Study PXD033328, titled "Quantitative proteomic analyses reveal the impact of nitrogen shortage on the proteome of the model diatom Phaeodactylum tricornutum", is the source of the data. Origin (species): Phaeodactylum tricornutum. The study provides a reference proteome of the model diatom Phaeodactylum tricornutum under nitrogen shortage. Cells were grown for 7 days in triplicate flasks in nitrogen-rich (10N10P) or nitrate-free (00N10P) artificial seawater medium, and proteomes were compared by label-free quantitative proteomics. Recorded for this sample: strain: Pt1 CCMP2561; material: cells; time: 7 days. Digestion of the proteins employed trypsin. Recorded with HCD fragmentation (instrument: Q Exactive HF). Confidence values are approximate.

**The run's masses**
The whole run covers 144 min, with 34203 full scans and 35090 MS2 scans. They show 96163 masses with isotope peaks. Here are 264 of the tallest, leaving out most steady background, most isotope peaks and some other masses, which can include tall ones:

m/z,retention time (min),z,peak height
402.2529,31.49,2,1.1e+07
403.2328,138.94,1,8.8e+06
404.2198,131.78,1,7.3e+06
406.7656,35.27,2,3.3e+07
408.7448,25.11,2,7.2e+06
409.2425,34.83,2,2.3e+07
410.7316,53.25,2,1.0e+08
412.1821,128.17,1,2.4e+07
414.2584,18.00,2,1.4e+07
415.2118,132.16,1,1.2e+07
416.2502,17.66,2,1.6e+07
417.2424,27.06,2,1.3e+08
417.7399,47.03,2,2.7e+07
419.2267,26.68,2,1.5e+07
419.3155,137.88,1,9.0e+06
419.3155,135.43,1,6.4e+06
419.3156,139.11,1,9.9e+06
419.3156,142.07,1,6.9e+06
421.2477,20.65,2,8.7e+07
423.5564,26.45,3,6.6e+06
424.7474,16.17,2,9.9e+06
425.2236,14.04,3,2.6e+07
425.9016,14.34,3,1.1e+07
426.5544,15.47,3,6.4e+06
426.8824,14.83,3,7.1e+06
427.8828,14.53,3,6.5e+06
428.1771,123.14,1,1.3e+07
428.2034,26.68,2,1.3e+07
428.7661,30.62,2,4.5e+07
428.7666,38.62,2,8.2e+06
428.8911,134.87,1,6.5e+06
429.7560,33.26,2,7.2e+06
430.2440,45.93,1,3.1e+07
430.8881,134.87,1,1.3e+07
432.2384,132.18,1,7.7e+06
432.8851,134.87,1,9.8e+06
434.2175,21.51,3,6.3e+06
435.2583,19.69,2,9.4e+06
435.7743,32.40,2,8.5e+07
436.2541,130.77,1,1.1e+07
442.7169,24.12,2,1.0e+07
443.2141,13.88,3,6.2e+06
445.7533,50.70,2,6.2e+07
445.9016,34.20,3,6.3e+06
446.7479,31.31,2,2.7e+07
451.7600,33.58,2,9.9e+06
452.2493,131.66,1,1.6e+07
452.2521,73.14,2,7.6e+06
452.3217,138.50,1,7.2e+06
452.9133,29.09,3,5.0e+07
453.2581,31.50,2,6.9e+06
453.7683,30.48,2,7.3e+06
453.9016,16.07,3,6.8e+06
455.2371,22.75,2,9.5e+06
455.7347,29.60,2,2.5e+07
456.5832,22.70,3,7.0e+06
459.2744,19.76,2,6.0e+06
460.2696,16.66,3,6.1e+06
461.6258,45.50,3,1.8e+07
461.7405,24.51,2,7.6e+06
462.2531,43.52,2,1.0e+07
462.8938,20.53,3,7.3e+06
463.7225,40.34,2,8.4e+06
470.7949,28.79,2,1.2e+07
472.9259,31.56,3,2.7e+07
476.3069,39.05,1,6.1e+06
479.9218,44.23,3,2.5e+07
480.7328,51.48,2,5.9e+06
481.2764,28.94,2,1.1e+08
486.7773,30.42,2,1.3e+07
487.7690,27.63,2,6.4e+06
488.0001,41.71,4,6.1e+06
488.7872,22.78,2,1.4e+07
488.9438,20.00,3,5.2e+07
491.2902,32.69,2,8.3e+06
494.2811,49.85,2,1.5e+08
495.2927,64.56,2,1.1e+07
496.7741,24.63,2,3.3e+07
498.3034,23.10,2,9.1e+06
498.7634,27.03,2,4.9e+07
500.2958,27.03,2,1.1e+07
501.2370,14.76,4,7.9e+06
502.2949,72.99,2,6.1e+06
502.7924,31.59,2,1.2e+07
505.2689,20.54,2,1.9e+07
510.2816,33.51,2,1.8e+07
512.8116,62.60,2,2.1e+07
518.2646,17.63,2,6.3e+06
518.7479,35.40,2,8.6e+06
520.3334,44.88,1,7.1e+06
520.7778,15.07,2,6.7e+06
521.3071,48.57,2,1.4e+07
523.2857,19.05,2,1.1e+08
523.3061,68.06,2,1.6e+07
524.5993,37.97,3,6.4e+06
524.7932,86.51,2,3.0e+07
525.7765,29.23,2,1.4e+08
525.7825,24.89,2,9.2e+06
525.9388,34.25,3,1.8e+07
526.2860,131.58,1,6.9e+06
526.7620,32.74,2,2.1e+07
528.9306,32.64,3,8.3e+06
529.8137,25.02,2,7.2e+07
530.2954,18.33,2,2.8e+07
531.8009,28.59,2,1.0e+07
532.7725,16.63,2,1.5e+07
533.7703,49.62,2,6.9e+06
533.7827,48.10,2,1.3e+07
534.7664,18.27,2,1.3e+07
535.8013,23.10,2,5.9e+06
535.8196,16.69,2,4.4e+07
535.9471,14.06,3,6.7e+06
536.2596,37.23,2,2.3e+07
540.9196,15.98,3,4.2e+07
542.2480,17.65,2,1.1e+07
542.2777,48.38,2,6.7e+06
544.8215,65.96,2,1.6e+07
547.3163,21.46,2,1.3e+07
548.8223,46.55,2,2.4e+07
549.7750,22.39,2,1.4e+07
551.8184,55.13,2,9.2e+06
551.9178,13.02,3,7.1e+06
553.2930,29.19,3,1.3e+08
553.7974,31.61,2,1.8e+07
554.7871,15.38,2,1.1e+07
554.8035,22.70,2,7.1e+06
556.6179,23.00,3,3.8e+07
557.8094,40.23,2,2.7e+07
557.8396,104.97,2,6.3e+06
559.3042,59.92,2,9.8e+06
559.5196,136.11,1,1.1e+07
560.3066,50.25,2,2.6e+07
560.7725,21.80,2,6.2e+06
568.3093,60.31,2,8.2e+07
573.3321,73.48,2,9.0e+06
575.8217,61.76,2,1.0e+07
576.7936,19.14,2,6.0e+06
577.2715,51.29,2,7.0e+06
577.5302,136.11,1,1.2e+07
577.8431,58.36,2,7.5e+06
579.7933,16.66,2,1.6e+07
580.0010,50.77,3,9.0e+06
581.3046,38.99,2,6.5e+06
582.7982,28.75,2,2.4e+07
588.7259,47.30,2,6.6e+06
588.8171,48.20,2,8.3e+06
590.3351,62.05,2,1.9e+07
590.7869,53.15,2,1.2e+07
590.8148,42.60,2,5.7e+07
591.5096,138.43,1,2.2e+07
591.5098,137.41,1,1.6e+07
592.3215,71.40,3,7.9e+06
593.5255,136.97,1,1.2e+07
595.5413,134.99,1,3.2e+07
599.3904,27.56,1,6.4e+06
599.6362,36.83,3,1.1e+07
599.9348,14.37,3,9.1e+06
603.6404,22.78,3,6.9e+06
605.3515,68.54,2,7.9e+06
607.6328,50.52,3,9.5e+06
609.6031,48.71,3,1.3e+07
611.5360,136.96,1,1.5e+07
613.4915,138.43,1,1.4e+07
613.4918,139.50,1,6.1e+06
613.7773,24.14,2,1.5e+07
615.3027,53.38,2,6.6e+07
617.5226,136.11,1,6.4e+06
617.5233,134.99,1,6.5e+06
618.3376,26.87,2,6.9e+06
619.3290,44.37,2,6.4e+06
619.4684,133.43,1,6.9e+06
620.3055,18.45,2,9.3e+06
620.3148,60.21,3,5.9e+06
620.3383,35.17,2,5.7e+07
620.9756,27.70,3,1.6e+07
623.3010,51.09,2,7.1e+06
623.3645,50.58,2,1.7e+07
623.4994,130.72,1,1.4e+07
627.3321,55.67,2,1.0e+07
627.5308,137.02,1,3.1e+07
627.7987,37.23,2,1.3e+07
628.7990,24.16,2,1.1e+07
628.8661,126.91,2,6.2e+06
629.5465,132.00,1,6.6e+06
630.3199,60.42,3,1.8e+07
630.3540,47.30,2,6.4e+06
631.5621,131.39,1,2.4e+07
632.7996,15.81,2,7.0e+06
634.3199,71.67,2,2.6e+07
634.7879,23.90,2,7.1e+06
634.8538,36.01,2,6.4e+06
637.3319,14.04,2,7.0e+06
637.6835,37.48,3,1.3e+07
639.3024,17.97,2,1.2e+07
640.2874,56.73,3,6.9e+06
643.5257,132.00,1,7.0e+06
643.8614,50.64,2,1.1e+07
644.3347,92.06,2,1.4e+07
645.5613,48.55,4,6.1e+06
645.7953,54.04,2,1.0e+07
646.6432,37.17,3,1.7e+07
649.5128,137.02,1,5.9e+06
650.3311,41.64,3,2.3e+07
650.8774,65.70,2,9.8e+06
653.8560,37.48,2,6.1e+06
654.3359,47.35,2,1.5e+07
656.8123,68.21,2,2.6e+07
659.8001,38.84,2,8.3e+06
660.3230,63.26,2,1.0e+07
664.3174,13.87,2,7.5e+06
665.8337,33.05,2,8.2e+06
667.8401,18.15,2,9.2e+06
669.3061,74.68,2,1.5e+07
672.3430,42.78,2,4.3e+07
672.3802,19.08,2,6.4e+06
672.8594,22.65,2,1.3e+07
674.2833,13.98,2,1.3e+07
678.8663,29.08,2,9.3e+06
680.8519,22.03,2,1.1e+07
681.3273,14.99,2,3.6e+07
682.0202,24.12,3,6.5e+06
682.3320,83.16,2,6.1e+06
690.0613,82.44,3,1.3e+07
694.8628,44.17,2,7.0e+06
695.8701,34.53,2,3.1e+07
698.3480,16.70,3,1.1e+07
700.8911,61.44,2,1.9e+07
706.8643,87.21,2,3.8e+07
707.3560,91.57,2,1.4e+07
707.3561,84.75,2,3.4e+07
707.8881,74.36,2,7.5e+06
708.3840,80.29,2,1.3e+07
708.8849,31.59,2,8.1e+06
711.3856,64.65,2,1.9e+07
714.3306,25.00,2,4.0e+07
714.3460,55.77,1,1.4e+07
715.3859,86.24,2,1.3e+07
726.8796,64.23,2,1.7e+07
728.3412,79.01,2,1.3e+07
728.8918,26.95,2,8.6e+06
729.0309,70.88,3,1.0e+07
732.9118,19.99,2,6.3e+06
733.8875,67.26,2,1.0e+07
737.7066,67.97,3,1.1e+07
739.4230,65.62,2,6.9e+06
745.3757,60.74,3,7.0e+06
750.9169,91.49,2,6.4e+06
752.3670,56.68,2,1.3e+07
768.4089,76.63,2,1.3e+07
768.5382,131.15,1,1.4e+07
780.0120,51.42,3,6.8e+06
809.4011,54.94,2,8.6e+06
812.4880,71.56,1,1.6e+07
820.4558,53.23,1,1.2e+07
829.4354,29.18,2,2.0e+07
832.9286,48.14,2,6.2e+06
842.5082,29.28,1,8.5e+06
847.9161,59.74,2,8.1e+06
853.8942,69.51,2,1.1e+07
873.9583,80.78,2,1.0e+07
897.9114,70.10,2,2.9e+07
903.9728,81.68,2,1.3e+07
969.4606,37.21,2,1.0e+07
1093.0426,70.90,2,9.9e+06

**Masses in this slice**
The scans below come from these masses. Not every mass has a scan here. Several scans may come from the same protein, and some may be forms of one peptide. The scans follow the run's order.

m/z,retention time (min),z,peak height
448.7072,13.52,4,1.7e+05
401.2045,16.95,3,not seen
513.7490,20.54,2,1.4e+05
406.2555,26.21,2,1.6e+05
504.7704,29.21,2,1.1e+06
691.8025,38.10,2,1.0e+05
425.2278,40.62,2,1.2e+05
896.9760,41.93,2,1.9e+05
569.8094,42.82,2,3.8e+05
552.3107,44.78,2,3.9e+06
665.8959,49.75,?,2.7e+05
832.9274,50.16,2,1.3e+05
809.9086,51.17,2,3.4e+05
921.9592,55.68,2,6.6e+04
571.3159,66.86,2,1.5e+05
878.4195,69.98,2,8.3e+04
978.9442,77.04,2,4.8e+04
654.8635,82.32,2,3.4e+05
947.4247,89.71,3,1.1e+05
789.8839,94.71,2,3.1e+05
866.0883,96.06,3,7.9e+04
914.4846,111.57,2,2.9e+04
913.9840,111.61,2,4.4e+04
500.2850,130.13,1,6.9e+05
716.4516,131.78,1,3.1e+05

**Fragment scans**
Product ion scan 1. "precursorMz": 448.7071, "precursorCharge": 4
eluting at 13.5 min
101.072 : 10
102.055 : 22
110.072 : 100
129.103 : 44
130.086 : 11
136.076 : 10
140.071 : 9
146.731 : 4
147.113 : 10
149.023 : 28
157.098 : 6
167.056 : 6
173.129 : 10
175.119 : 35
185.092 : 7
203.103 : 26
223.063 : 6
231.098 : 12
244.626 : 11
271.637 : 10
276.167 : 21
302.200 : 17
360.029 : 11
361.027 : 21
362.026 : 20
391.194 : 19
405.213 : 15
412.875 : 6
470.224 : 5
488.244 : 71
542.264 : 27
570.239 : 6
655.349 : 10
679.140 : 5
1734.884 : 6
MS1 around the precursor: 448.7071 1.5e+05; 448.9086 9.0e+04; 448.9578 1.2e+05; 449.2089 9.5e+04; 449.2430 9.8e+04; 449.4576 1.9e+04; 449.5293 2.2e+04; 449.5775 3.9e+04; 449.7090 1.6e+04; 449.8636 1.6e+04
First choice: TEEDQHM[Oxidation]LHLHETR
Estimated probability: 90%
Source protein: Uncharacterized protein (PHATRDRAFT_45022, B7FVB5)
Fragment matches: {"101.072": "imm(Q)", "102.055": "imm(E)", "110.072": "imm(H)", "175.119": "y1", "203.103": "a2", "231.098": "b2", "271.637": "y4^2", "276.167": "y2", "405.213": "y3", "542.264": "y4", "655.349": "y5"}

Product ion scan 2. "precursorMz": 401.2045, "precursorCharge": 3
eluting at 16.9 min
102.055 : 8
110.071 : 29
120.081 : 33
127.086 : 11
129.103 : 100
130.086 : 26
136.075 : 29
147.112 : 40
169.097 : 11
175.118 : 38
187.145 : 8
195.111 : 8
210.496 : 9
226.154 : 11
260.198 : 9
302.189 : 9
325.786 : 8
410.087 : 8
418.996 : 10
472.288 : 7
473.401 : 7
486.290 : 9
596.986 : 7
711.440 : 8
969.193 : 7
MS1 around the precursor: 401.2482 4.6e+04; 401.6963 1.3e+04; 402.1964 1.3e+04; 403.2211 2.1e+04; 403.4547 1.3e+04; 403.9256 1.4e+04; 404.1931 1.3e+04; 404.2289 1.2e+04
First choice: none found

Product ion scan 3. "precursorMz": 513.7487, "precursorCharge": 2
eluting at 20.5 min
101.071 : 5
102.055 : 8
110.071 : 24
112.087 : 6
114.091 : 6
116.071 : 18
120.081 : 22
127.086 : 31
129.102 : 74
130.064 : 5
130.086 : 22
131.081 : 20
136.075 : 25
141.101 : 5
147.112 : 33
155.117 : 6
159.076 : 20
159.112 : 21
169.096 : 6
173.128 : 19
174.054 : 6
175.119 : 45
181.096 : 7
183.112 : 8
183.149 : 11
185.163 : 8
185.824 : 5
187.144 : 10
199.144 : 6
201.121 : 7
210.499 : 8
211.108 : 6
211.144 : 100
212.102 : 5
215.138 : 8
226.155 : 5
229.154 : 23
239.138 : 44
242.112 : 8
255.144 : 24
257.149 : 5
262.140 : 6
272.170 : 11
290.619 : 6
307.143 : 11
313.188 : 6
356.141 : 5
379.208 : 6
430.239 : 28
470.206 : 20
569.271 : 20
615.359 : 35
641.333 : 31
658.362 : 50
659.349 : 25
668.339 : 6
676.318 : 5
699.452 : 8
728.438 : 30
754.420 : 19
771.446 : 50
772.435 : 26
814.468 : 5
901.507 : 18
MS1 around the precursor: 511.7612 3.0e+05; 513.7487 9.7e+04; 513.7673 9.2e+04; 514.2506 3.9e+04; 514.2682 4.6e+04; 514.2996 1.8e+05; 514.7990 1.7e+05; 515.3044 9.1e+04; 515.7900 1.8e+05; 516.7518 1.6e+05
First choice: unidentified

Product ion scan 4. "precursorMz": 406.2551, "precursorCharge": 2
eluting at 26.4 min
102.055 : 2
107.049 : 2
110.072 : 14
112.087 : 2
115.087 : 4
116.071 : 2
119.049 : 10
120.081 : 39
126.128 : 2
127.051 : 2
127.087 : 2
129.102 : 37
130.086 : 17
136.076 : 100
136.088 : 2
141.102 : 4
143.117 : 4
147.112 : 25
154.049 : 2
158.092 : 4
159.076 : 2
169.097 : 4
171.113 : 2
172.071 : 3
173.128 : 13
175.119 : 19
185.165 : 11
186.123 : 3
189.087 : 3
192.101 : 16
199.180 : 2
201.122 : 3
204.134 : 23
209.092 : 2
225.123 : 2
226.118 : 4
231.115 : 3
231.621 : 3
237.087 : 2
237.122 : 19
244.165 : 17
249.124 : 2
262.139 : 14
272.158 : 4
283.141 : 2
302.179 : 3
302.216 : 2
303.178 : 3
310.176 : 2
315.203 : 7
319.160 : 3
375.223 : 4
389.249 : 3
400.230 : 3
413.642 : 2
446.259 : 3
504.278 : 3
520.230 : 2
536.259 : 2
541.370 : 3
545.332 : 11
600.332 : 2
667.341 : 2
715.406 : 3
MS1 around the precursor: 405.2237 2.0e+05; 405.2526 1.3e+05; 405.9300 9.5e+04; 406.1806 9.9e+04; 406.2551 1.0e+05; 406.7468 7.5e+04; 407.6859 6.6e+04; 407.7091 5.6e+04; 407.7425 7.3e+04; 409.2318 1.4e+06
First choice: NGVLLAPK
Estimated probability: 90%
Source protein: 4a-hydroxytetrahydrobiopterin dehydratase (PHATRDRAFT_31544, B7FRM1)
Fragment matches: {"129.102": "y1-H2O", "130.086": "y1-NH3", "147.112": "y1", "172.071": "b2", "244.165": "y2", "315.203": "y3", "541.370": "y5"}

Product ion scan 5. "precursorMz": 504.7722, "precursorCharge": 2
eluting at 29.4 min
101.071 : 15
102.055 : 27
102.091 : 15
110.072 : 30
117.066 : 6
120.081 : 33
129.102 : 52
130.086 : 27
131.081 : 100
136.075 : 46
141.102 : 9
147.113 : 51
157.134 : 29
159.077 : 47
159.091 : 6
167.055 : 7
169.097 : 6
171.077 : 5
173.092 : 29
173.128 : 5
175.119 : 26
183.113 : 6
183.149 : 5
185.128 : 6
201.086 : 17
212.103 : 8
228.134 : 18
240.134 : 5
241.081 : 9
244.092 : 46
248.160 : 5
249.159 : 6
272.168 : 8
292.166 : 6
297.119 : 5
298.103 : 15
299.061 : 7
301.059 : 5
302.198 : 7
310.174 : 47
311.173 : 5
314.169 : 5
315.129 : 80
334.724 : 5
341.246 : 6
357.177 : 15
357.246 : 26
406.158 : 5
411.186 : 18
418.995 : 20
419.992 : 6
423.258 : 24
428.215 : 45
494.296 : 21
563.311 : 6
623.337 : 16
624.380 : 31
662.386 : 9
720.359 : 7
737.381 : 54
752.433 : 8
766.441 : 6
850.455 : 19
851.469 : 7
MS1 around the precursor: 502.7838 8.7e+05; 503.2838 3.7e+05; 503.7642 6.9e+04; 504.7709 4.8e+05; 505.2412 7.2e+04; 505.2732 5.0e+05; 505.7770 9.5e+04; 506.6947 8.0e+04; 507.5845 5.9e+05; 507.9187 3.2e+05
First choice: SAINEALYK
Estimated probability: 99%
Source protein: Plastid lipid-associated protein/fibrillin conserved domain-containing protein (PTTT1_LOCUS11711, A0A8J9S553)
Fragment matches: {"102.055": "imm(E)", "129.102": "y1-H2O", "130.086": "y1-NH3", "131.081": "a2", "136.075": "imm(Y)", "147.113": "y1", "159.077": "b2", "292.166": "y2-H2O", "297.119": "int NEA-H2O", "310.174": "y2", "314.169": "int EAL", "315.129": "int NEA", "357.177": "int INE", "423.258": "y3", "428.215": "int AINE", "494.296": "y4", "623.337": "y5", "720.359": "y6-NH3", "737.381": "y6", "850.455": "y7"}

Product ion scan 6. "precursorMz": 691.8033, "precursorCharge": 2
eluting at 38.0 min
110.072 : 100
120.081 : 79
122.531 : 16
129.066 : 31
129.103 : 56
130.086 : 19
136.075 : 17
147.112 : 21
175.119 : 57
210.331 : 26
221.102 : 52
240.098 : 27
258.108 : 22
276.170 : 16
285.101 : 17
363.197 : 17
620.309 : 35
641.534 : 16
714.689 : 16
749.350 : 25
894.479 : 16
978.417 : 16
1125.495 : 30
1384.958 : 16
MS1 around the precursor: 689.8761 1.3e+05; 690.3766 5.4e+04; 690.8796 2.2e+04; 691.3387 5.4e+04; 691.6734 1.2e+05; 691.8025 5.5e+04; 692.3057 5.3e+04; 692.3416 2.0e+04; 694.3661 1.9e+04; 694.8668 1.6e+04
First choice: EQFNDEAWTSR
Estimated probability: 99%
Source protein: Calreticulin (PHATRDRAFT_41172, B7GDH4)
Fragment matches: {"120.081": "imm(F)", "175.119": "y1", "240.098": "b2-H2O", "258.108": "b2", "363.197": "y3", "620.309": "y5", "749.350": "y6", "978.417": "y8", "1125.495": "y9"}

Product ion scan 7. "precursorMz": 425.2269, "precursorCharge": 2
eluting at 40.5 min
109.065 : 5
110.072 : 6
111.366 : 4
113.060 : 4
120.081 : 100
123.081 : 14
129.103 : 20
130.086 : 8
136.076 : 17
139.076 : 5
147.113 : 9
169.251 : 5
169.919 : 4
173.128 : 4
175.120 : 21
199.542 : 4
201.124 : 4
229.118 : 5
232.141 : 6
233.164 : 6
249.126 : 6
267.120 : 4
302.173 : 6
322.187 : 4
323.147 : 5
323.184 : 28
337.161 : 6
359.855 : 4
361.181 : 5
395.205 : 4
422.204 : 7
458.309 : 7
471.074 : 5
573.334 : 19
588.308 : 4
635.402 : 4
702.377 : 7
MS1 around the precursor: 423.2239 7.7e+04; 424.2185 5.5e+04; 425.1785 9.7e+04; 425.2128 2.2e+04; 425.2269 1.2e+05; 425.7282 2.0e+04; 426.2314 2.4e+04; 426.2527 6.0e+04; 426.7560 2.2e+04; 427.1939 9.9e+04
First choice: FEDLIGR
Estimated probability: 98%
Source protein: glutamate synthase (ferredoxin) (PHATRDRAFT_56605, B7FPU3)
Fragment matches: {"120.081": "imm(F)", "175.120": "y1", "201.124": "int DL-CO", "229.118": "int DL", "232.141": "y2", "249.126": "a2", "458.309": "y4", "573.334": "y5", "702.377": "y6"}

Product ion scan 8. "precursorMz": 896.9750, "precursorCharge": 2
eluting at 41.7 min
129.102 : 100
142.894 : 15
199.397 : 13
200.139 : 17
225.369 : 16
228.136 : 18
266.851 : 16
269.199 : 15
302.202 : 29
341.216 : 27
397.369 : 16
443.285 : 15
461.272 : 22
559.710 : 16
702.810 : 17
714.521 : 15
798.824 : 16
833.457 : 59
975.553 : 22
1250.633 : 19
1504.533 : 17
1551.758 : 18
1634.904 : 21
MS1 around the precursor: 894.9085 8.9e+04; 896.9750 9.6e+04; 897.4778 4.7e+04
First choice: KIWDSTSSVTVQGGSLK
Estimated probability: 60%
Source protein: Uncharacterized protein (PHATRDRAFT_50214, B7GDC2), if the peptide is right
Fragment matches: {"129.102": "y1-H2O", "461.272": "y5", "975.553": "y10", "1551.758": "y15"}

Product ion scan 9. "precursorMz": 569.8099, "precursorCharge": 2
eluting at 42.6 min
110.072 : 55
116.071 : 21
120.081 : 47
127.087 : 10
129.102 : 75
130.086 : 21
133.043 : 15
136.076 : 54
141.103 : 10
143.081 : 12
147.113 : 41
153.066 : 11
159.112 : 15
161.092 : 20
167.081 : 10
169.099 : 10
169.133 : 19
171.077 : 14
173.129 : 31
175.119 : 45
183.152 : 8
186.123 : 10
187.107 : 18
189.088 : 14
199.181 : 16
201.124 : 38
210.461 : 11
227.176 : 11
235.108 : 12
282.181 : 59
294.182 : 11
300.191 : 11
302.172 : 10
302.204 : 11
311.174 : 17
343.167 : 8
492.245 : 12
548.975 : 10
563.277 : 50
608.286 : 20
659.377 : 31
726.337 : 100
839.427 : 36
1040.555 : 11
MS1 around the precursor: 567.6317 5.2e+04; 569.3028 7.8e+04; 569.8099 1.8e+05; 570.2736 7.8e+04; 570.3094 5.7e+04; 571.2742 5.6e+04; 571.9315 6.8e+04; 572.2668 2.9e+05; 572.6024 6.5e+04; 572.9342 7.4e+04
First choice: VSLLYASTER
Estimated probability: 99%
Source protein: Uncharacterized protein (PHATRDRAFT_38174, B7G553)
Fragment matches: {"136.076": "imm(Y)", "159.112": "a2", "169.099": "b2-H2O", "175.119": "y1", "187.107": "b2", "282.181": "b3-H2O", "300.191": "b3", "492.245": "y4", "563.277": "y5", "726.337": "y6", "839.427": "y7"}

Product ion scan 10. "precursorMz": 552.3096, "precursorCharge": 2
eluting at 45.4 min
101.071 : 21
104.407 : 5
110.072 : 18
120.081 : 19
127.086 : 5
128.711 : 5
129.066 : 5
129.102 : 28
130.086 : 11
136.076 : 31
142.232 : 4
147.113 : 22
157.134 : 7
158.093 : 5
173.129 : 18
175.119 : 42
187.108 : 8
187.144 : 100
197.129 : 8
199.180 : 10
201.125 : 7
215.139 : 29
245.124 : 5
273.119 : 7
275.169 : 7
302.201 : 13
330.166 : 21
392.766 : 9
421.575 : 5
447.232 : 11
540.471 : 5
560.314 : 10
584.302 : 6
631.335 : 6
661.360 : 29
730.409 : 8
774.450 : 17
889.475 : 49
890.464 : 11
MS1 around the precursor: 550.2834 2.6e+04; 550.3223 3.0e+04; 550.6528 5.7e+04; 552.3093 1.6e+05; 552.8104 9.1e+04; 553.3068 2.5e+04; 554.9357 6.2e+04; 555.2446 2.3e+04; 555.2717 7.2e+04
First choice: TLDITLGQSR
Estimated probability: 90%
Source protein: Uncharacterized protein (PTTT1_LOCUS7289, A0A8J9T6I9)
Fragment matches: {"101.071": "imm(Q)", "158.093": "y1-NH3", "175.119": "y1", "187.144": "a2", "197.129": "b2-H2O", "215.139": "b2", "245.124": "y2-NH3", "273.119": "int GQS", "330.166": "b3", "447.232": "y4", "560.314": "y5", "661.360": "y6", "774.450": "y7", "889.475": "y8"}

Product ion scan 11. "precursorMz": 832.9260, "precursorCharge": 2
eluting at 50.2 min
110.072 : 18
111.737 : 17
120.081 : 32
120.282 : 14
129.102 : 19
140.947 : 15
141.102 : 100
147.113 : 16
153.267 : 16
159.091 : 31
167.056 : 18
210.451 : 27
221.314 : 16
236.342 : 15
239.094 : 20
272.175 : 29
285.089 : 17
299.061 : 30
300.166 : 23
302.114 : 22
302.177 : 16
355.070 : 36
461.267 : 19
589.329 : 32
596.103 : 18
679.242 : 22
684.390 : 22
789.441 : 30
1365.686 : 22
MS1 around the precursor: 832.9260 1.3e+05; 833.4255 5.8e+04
First choice: IWDSTSSVTVQGGSLK
Estimated probability: 90%
Source protein: Uncharacterized protein (PHATRDRAFT_50214, B7GDC2)
Fragment matches: {"129.102": "y1-H2O", "147.113": "y1", "159.091": "imm(W)", "272.175": "a2", "300.166": "b2", "461.267": "y5", "589.329": "y6", "789.441": "y8", "1365.686": "y14"}

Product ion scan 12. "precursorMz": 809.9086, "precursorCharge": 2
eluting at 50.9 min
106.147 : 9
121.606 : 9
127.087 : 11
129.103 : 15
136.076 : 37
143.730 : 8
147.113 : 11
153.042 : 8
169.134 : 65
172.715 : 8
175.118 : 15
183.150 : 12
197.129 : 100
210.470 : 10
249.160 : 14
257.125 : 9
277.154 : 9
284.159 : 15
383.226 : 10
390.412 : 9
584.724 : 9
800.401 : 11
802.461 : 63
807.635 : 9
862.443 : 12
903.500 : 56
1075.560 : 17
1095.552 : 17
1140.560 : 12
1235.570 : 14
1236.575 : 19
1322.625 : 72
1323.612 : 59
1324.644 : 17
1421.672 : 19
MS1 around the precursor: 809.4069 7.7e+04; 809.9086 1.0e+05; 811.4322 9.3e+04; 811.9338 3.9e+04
First choice: VPVSC[Carbamidomethyl]GDTPGFIVNR picked at isotope +1
Estimated probability: 99%
Source protein: 3-hydroxybutyryl-CoA dehydrogenase (PTTT1_LOCUS20315, A0A8J9TBS3)
Fragment matches: {"169.134": "a2", "175.118": "y1", "197.129": "b2", "284.159": "int PVS", "383.226": "b4", "800.401": "p-H2O^2", "802.461": "y7", "903.500": "y8", "1075.560": "y10", "1235.570": "y11", "1236.575": "y11 iso1", "1322.625": "y12", "1421.672": "y13"}

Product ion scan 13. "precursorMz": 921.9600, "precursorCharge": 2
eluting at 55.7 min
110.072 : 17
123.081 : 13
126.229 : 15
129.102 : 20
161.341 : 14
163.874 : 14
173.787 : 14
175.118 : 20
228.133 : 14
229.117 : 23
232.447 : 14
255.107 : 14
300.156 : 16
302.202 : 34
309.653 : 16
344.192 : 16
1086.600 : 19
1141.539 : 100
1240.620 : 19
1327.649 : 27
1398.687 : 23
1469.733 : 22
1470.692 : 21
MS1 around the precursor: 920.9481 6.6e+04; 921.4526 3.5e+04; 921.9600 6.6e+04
First choice: SGAGVAASVGTELGTYSSAR picked at isotope +2
Estimated probability: 90%
Source protein: 4a-hydroxytetrahydrobiopterin dehydratase (PHATRDRAFT_31544, B7FRM1)
Fragment matches: {"175.118": "y1", "228.133": "int AGV", "255.107": "b4-H2O", "300.156": "int ELG", "1141.539": "y11", "1240.620": "y12", "1327.649": "y13", "1398.687": "y14", "1469.733": "y15"}

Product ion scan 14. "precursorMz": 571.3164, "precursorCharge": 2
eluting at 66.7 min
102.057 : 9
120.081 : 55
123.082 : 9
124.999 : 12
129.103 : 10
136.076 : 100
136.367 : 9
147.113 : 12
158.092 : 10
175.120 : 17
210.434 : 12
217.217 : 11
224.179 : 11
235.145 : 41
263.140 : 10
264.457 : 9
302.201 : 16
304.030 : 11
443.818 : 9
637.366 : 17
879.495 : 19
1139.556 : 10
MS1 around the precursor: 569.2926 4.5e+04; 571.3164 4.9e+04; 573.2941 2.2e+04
First choice: YVLEIYSVR
Estimated probability: 60%
Source protein: Uncharacterized protein (PHATRDRAFT_38174, B7G553), if the peptide is right
Fragment matches: {"136.076": "imm(Y)", "158.092": "y1-NH3", "175.120": "y1", "235.145": "a2", "263.140": "b2", "637.366": "y5", "879.495": "y7"}

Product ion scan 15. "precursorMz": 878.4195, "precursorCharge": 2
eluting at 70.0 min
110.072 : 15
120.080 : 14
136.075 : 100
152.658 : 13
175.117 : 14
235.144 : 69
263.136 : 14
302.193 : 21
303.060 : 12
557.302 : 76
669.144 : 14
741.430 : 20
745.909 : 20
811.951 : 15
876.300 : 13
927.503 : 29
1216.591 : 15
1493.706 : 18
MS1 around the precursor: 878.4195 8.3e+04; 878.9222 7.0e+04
First choice: YVGGYSSDWALPSPTR
Estimated probability: 90%
Source protein: Plastid lipid-associated protein/fibrillin conserved domain-containing protein (PTTT1_LOCUS11711, A0A8J9S553)
Fragment matches: {"136.075": "imm(Y)", "175.117": "y1", "235.144": "a2", "263.136": "b2", "557.302": "y5", "741.430": "y7", "927.503": "y8", "1216.591": "y11", "1493.706": "y14"}

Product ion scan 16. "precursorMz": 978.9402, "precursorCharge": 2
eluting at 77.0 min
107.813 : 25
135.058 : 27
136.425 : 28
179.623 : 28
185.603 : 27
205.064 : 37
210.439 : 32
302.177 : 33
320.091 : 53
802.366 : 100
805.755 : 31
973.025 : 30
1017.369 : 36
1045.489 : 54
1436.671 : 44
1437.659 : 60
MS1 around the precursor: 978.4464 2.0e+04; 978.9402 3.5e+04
First choice: GM[Oxidation]DLSPFFSGVPNTAEDR picked at isotope +1
Estimated probability: 90%
Source protein: glutamate synthase (ferredoxin) (PHATRDRAFT_56605, B7FPU3)
Fragment matches: {"205.064": "b2", "320.091": "b3", "802.366": "y7", "1045.489": "y10", "1436.671": "y13"}

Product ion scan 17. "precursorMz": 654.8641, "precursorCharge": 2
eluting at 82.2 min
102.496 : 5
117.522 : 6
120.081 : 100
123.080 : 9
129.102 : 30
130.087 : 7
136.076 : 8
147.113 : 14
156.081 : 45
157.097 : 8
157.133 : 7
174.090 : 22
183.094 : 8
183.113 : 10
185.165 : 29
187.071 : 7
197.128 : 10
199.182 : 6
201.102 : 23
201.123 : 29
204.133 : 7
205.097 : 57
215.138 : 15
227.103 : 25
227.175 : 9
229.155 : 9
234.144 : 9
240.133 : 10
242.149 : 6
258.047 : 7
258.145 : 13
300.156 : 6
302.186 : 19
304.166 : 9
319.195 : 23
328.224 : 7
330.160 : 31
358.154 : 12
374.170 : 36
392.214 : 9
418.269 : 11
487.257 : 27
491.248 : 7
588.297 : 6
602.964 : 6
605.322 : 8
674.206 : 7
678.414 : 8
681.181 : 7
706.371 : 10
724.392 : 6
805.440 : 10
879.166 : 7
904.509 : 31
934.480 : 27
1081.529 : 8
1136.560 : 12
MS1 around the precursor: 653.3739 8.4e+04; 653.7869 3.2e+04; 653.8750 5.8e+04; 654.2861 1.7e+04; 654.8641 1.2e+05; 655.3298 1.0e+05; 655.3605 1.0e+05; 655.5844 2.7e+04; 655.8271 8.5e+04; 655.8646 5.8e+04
First choice: FGVTPEFLVTAK
Estimated probability: 99%
Source protein: glutamate synthase (ferredoxin) (PHATRDRAFT_56605, B7FPU3)
Fragment matches: {"120.081": "imm(F)", "129.102": "y1-H2O", "130.087": "y1-NH3", "147.113": "y1", "201.123": "y2-NH3", "205.097": "b2", "240.133": "int GVT-H2O", "258.145": "int GVT", "304.166": "b3", "319.195": "y3", "374.170": "int PEF", "418.269": "y4", "487.257": "int PEFL", "678.414": "y6", "904.509": "y8"}

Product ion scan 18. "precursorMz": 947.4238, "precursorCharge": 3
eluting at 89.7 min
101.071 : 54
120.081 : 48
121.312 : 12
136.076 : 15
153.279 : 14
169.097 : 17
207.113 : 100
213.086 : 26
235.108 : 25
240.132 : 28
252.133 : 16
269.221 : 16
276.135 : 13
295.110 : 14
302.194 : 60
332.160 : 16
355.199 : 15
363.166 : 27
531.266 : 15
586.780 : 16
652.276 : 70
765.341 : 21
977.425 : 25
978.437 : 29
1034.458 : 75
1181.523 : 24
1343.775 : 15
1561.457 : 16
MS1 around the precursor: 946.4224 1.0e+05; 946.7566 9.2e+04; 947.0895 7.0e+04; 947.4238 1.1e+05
First choice: SFQPAAFGGESPYAVM[Oxidation]FGPDIC[Carbamidomethyl]GSSNK picked at isotope +3
Estimated probability: 90%
Source protein: Calreticulin (PHATRDRAFT_41172, B7GDH4)
Fragment matches: {"101.071": "imm(Q)", "120.081": "imm(F)", "136.076": "imm(Y)", "169.097": "int PA", "207.113": "a2", "213.086": "int PD", "235.108": "b2", "240.132": "int PAA", "276.135": "int FQ", "295.110": "int M[Oxidation]F", "332.160": "int PYA", "363.166": "b3", "531.266": "b5", "652.276": "y6", "765.341": "y7", "977.425": "y9", "978.437": "y9 iso1", "1034.458": "y10", "1181.523": "y11"}

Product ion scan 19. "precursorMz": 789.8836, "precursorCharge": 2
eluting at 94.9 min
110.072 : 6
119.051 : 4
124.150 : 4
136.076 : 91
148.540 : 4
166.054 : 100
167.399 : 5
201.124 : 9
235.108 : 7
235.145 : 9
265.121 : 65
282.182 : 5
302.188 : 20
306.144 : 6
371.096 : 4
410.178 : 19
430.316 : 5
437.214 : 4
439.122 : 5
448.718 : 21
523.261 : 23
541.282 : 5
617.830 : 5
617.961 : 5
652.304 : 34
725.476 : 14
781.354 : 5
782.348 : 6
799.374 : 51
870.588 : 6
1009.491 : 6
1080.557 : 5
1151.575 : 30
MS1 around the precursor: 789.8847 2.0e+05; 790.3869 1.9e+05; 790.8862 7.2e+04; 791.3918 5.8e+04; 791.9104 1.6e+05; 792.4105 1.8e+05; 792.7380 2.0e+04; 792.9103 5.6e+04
First choice: NTGHLEFPLAAYVM[Oxidation]
Estimated probability: 99%
Source protein: Uncharacterized protein (PHATRDRAFT_50214, B7GDC2)
Fragment matches: {"110.072": "imm(H)", "136.076": "imm(Y)", "166.054": "y1", "201.124": "y2-CH4SO", "235.108": "int AY", "265.121": "y2", "282.182": "int PLA", "306.144": "int AAY", "410.178": "b4", "437.214": "int GHLE", "448.718": "b8^2", "523.261": "b5", "652.304": "b6", "781.354": "b7-H2O", "782.348": "b7-NH3", "799.374": "b7", "1080.557": "b10", "1151.575": "b11"}

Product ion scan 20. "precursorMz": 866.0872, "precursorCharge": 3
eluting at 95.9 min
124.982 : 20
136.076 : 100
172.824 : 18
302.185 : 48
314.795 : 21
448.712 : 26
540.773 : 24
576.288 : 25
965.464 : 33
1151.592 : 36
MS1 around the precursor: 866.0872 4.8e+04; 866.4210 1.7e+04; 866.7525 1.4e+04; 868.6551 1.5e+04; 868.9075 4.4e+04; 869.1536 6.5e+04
First choice: NTGHLEFPLAAYVM[Oxidation]AGSADNGFVAK
Estimated probability: 60%
Source protein: Uncharacterized protein (PHATRDRAFT_50214, B7GDC2), if the peptide is right
Fragment matches: {"136.076": "imm(Y)", "448.712": "b8^2", "540.773": "b10^2", "576.288": "b11^2", "965.464": "y10", "1151.592": "b11"}

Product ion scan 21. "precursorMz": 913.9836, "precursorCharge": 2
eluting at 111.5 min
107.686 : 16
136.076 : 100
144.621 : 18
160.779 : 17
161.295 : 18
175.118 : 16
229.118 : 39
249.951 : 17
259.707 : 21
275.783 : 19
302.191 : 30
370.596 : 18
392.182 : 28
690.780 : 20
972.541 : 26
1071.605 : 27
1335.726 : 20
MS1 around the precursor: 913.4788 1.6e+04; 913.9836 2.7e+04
First choice: DLYVTYVDEDLLIVR picked at isotope +1
Estimated probability: 90%
Source protein: Plastid lipid-associated protein/fibrillin conserved domain-containing protein (PTTT1_LOCUS11711, A0A8J9S553)
Fragment matches: {"136.076": "imm(Y)", "175.118": "y1", "229.118": "b2", "392.182": "b3", "972.541": "y8", "1071.605": "y9", "1335.726": "y11"}

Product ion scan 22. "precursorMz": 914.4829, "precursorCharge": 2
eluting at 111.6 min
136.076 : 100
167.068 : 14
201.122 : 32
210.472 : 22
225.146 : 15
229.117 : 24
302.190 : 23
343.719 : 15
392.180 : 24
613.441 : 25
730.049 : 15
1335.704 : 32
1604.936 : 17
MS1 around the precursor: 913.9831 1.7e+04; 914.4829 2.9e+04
First choice: DLYVTYVDEDLLIVR picked at isotope +2
Estimated probability: 85%
Source protein: Plastid lipid-associated protein/fibrillin conserved domain-containing protein (PTTT1_LOCUS11711, A0A8J9S553)
Fragment matches: {"136.076": "imm(Y)", "201.122": "a2", "229.117": "b2", "392.180": "b3", "613.441": "y5", "1335.704": "y11"}

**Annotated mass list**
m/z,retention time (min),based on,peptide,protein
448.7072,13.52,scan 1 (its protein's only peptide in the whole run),TEEDQHM[Oxidation]LHLHETR,Uncharacterized protein (B7FVB5) (rests on one peptide)
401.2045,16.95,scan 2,no label,-
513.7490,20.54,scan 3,no label,-
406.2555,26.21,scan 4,NGVLLAPK,4a-hydroxytetrahydrobiopterin dehydratase (B7FRM1)
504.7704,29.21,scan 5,SAINEALYK,Plastid lipid-associated protein/fibrillin conserved domain-containing protein (A0A8J9S553)
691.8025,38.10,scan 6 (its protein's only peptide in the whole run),EQFNDEAWTSR,Calreticulin (B7GDH4) (rests on one peptide)
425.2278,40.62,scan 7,FEDLIGR,glutamate synthase (ferredoxin) (B7FPU3)
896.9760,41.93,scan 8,KIWDSTSSVTVQGGSLK (uncertain),"Uncharacterized protein (B7GDC2), if the peptide is right"
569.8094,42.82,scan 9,VSLLYASTER,Uncharacterized protein (B7G553)
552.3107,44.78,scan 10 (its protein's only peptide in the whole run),TLDITLGQSR,Uncharacterized protein (A0A8J9T6I9) (rests on one peptide)
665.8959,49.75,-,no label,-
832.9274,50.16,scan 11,IWDSTSSVTVQGGSLK,Uncharacterized protein (B7GDC2)
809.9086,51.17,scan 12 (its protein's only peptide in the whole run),VPVSC[Carbamidomethyl]GDTPGFIVNR picked at isotope +1,3-hydroxybutyryl-CoA dehydrogenase (A0A8J9TBS3) (rests on one peptide)
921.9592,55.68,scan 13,SGAGVAASVGTELGTYSSAR picked at isotope +2,4a-hydroxytetrahydrobiopterin dehydratase (B7FRM1)
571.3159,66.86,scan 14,YVLEIYSVR (uncertain),"Uncharacterized protein (B7G553), if the peptide is right"
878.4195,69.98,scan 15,YVGGYSSDWALPSPTR,Plastid lipid-associated protein/fibrillin conserved domain-containing protein (A0A8J9S553)
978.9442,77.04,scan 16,GM[Oxidation]DLSPFFSGVPNTAEDR picked at isotope +1,glutamate synthase (ferredoxin) (B7FPU3)
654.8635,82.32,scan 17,FGVTPEFLVTAK,glutamate synthase (ferredoxin) (B7FPU3)
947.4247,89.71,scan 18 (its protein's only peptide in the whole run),SFQPAAFGGESPYAVM[Oxidation]FGPDIC[Carbamidomethyl]GSSNK picked at isotope +3,Calreticulin (B7GDH4) (rests on one peptide)
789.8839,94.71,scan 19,NTGHLEFPLAAYVM[Oxidation],Uncharacterized protein (B7GDC2)
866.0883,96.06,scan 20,NTGHLEFPLAAYVM[Oxidation]AGSADNGFVAK (uncertain),"Uncharacterized protein (B7GDC2), if the peptide is right"
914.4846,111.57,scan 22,DLYVTYVDEDLLIVR picked at isotope +2,Plastid lipid-associated protein/fibrillin conserved domain-containing protein (A0A8J9S553)
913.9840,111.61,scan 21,DLYVTYVDEDLLIVR picked at isotope +1,Plastid lipid-associated protein/fibrillin conserved domain-containing protein (A0A8J9S553)
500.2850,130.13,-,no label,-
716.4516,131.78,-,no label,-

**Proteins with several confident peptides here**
- Scans 4 and 13: 2 peptides of 4a-hydroxytetrahydrobiopterin dehydratase (PHATRDRAFT_31544, B7FRM1). These scans cover residues 694-701 and 758-777 of its 1033 residues.
- Scans 5, 15, 21 and 22: 3 peptides of Plastid lipid-associated protein/fibrillin conserved domain-containing protein (PTTT1_LOCUS11711, A0A8J9S553). These scans cover residues 112-120, 144-159 and 260-274 of its 314 residues.
- Scans 6 and 18: 2 peptides of Calreticulin (PHATRDRAFT_41172, B7GDH4). These scans cover residues 25-35 and 121-147 of its 390 residues.
- Scans 7, 16 and 17: 3 peptides of glutamate synthase (ferredoxin) (PHATRDRAFT_56605, B7FPU3). These scans cover residues 1085-1096, 1328-1334 and 1353-1370 of its 1697 residues.
- Scans 11 and 19: 2 peptides of Uncharacterized protein (PHATRDRAFT_50214, B7GDC2). These scans cover residues 119-134 and 203-216 of its 383 residues. Scans 8 and 20 may belong here too.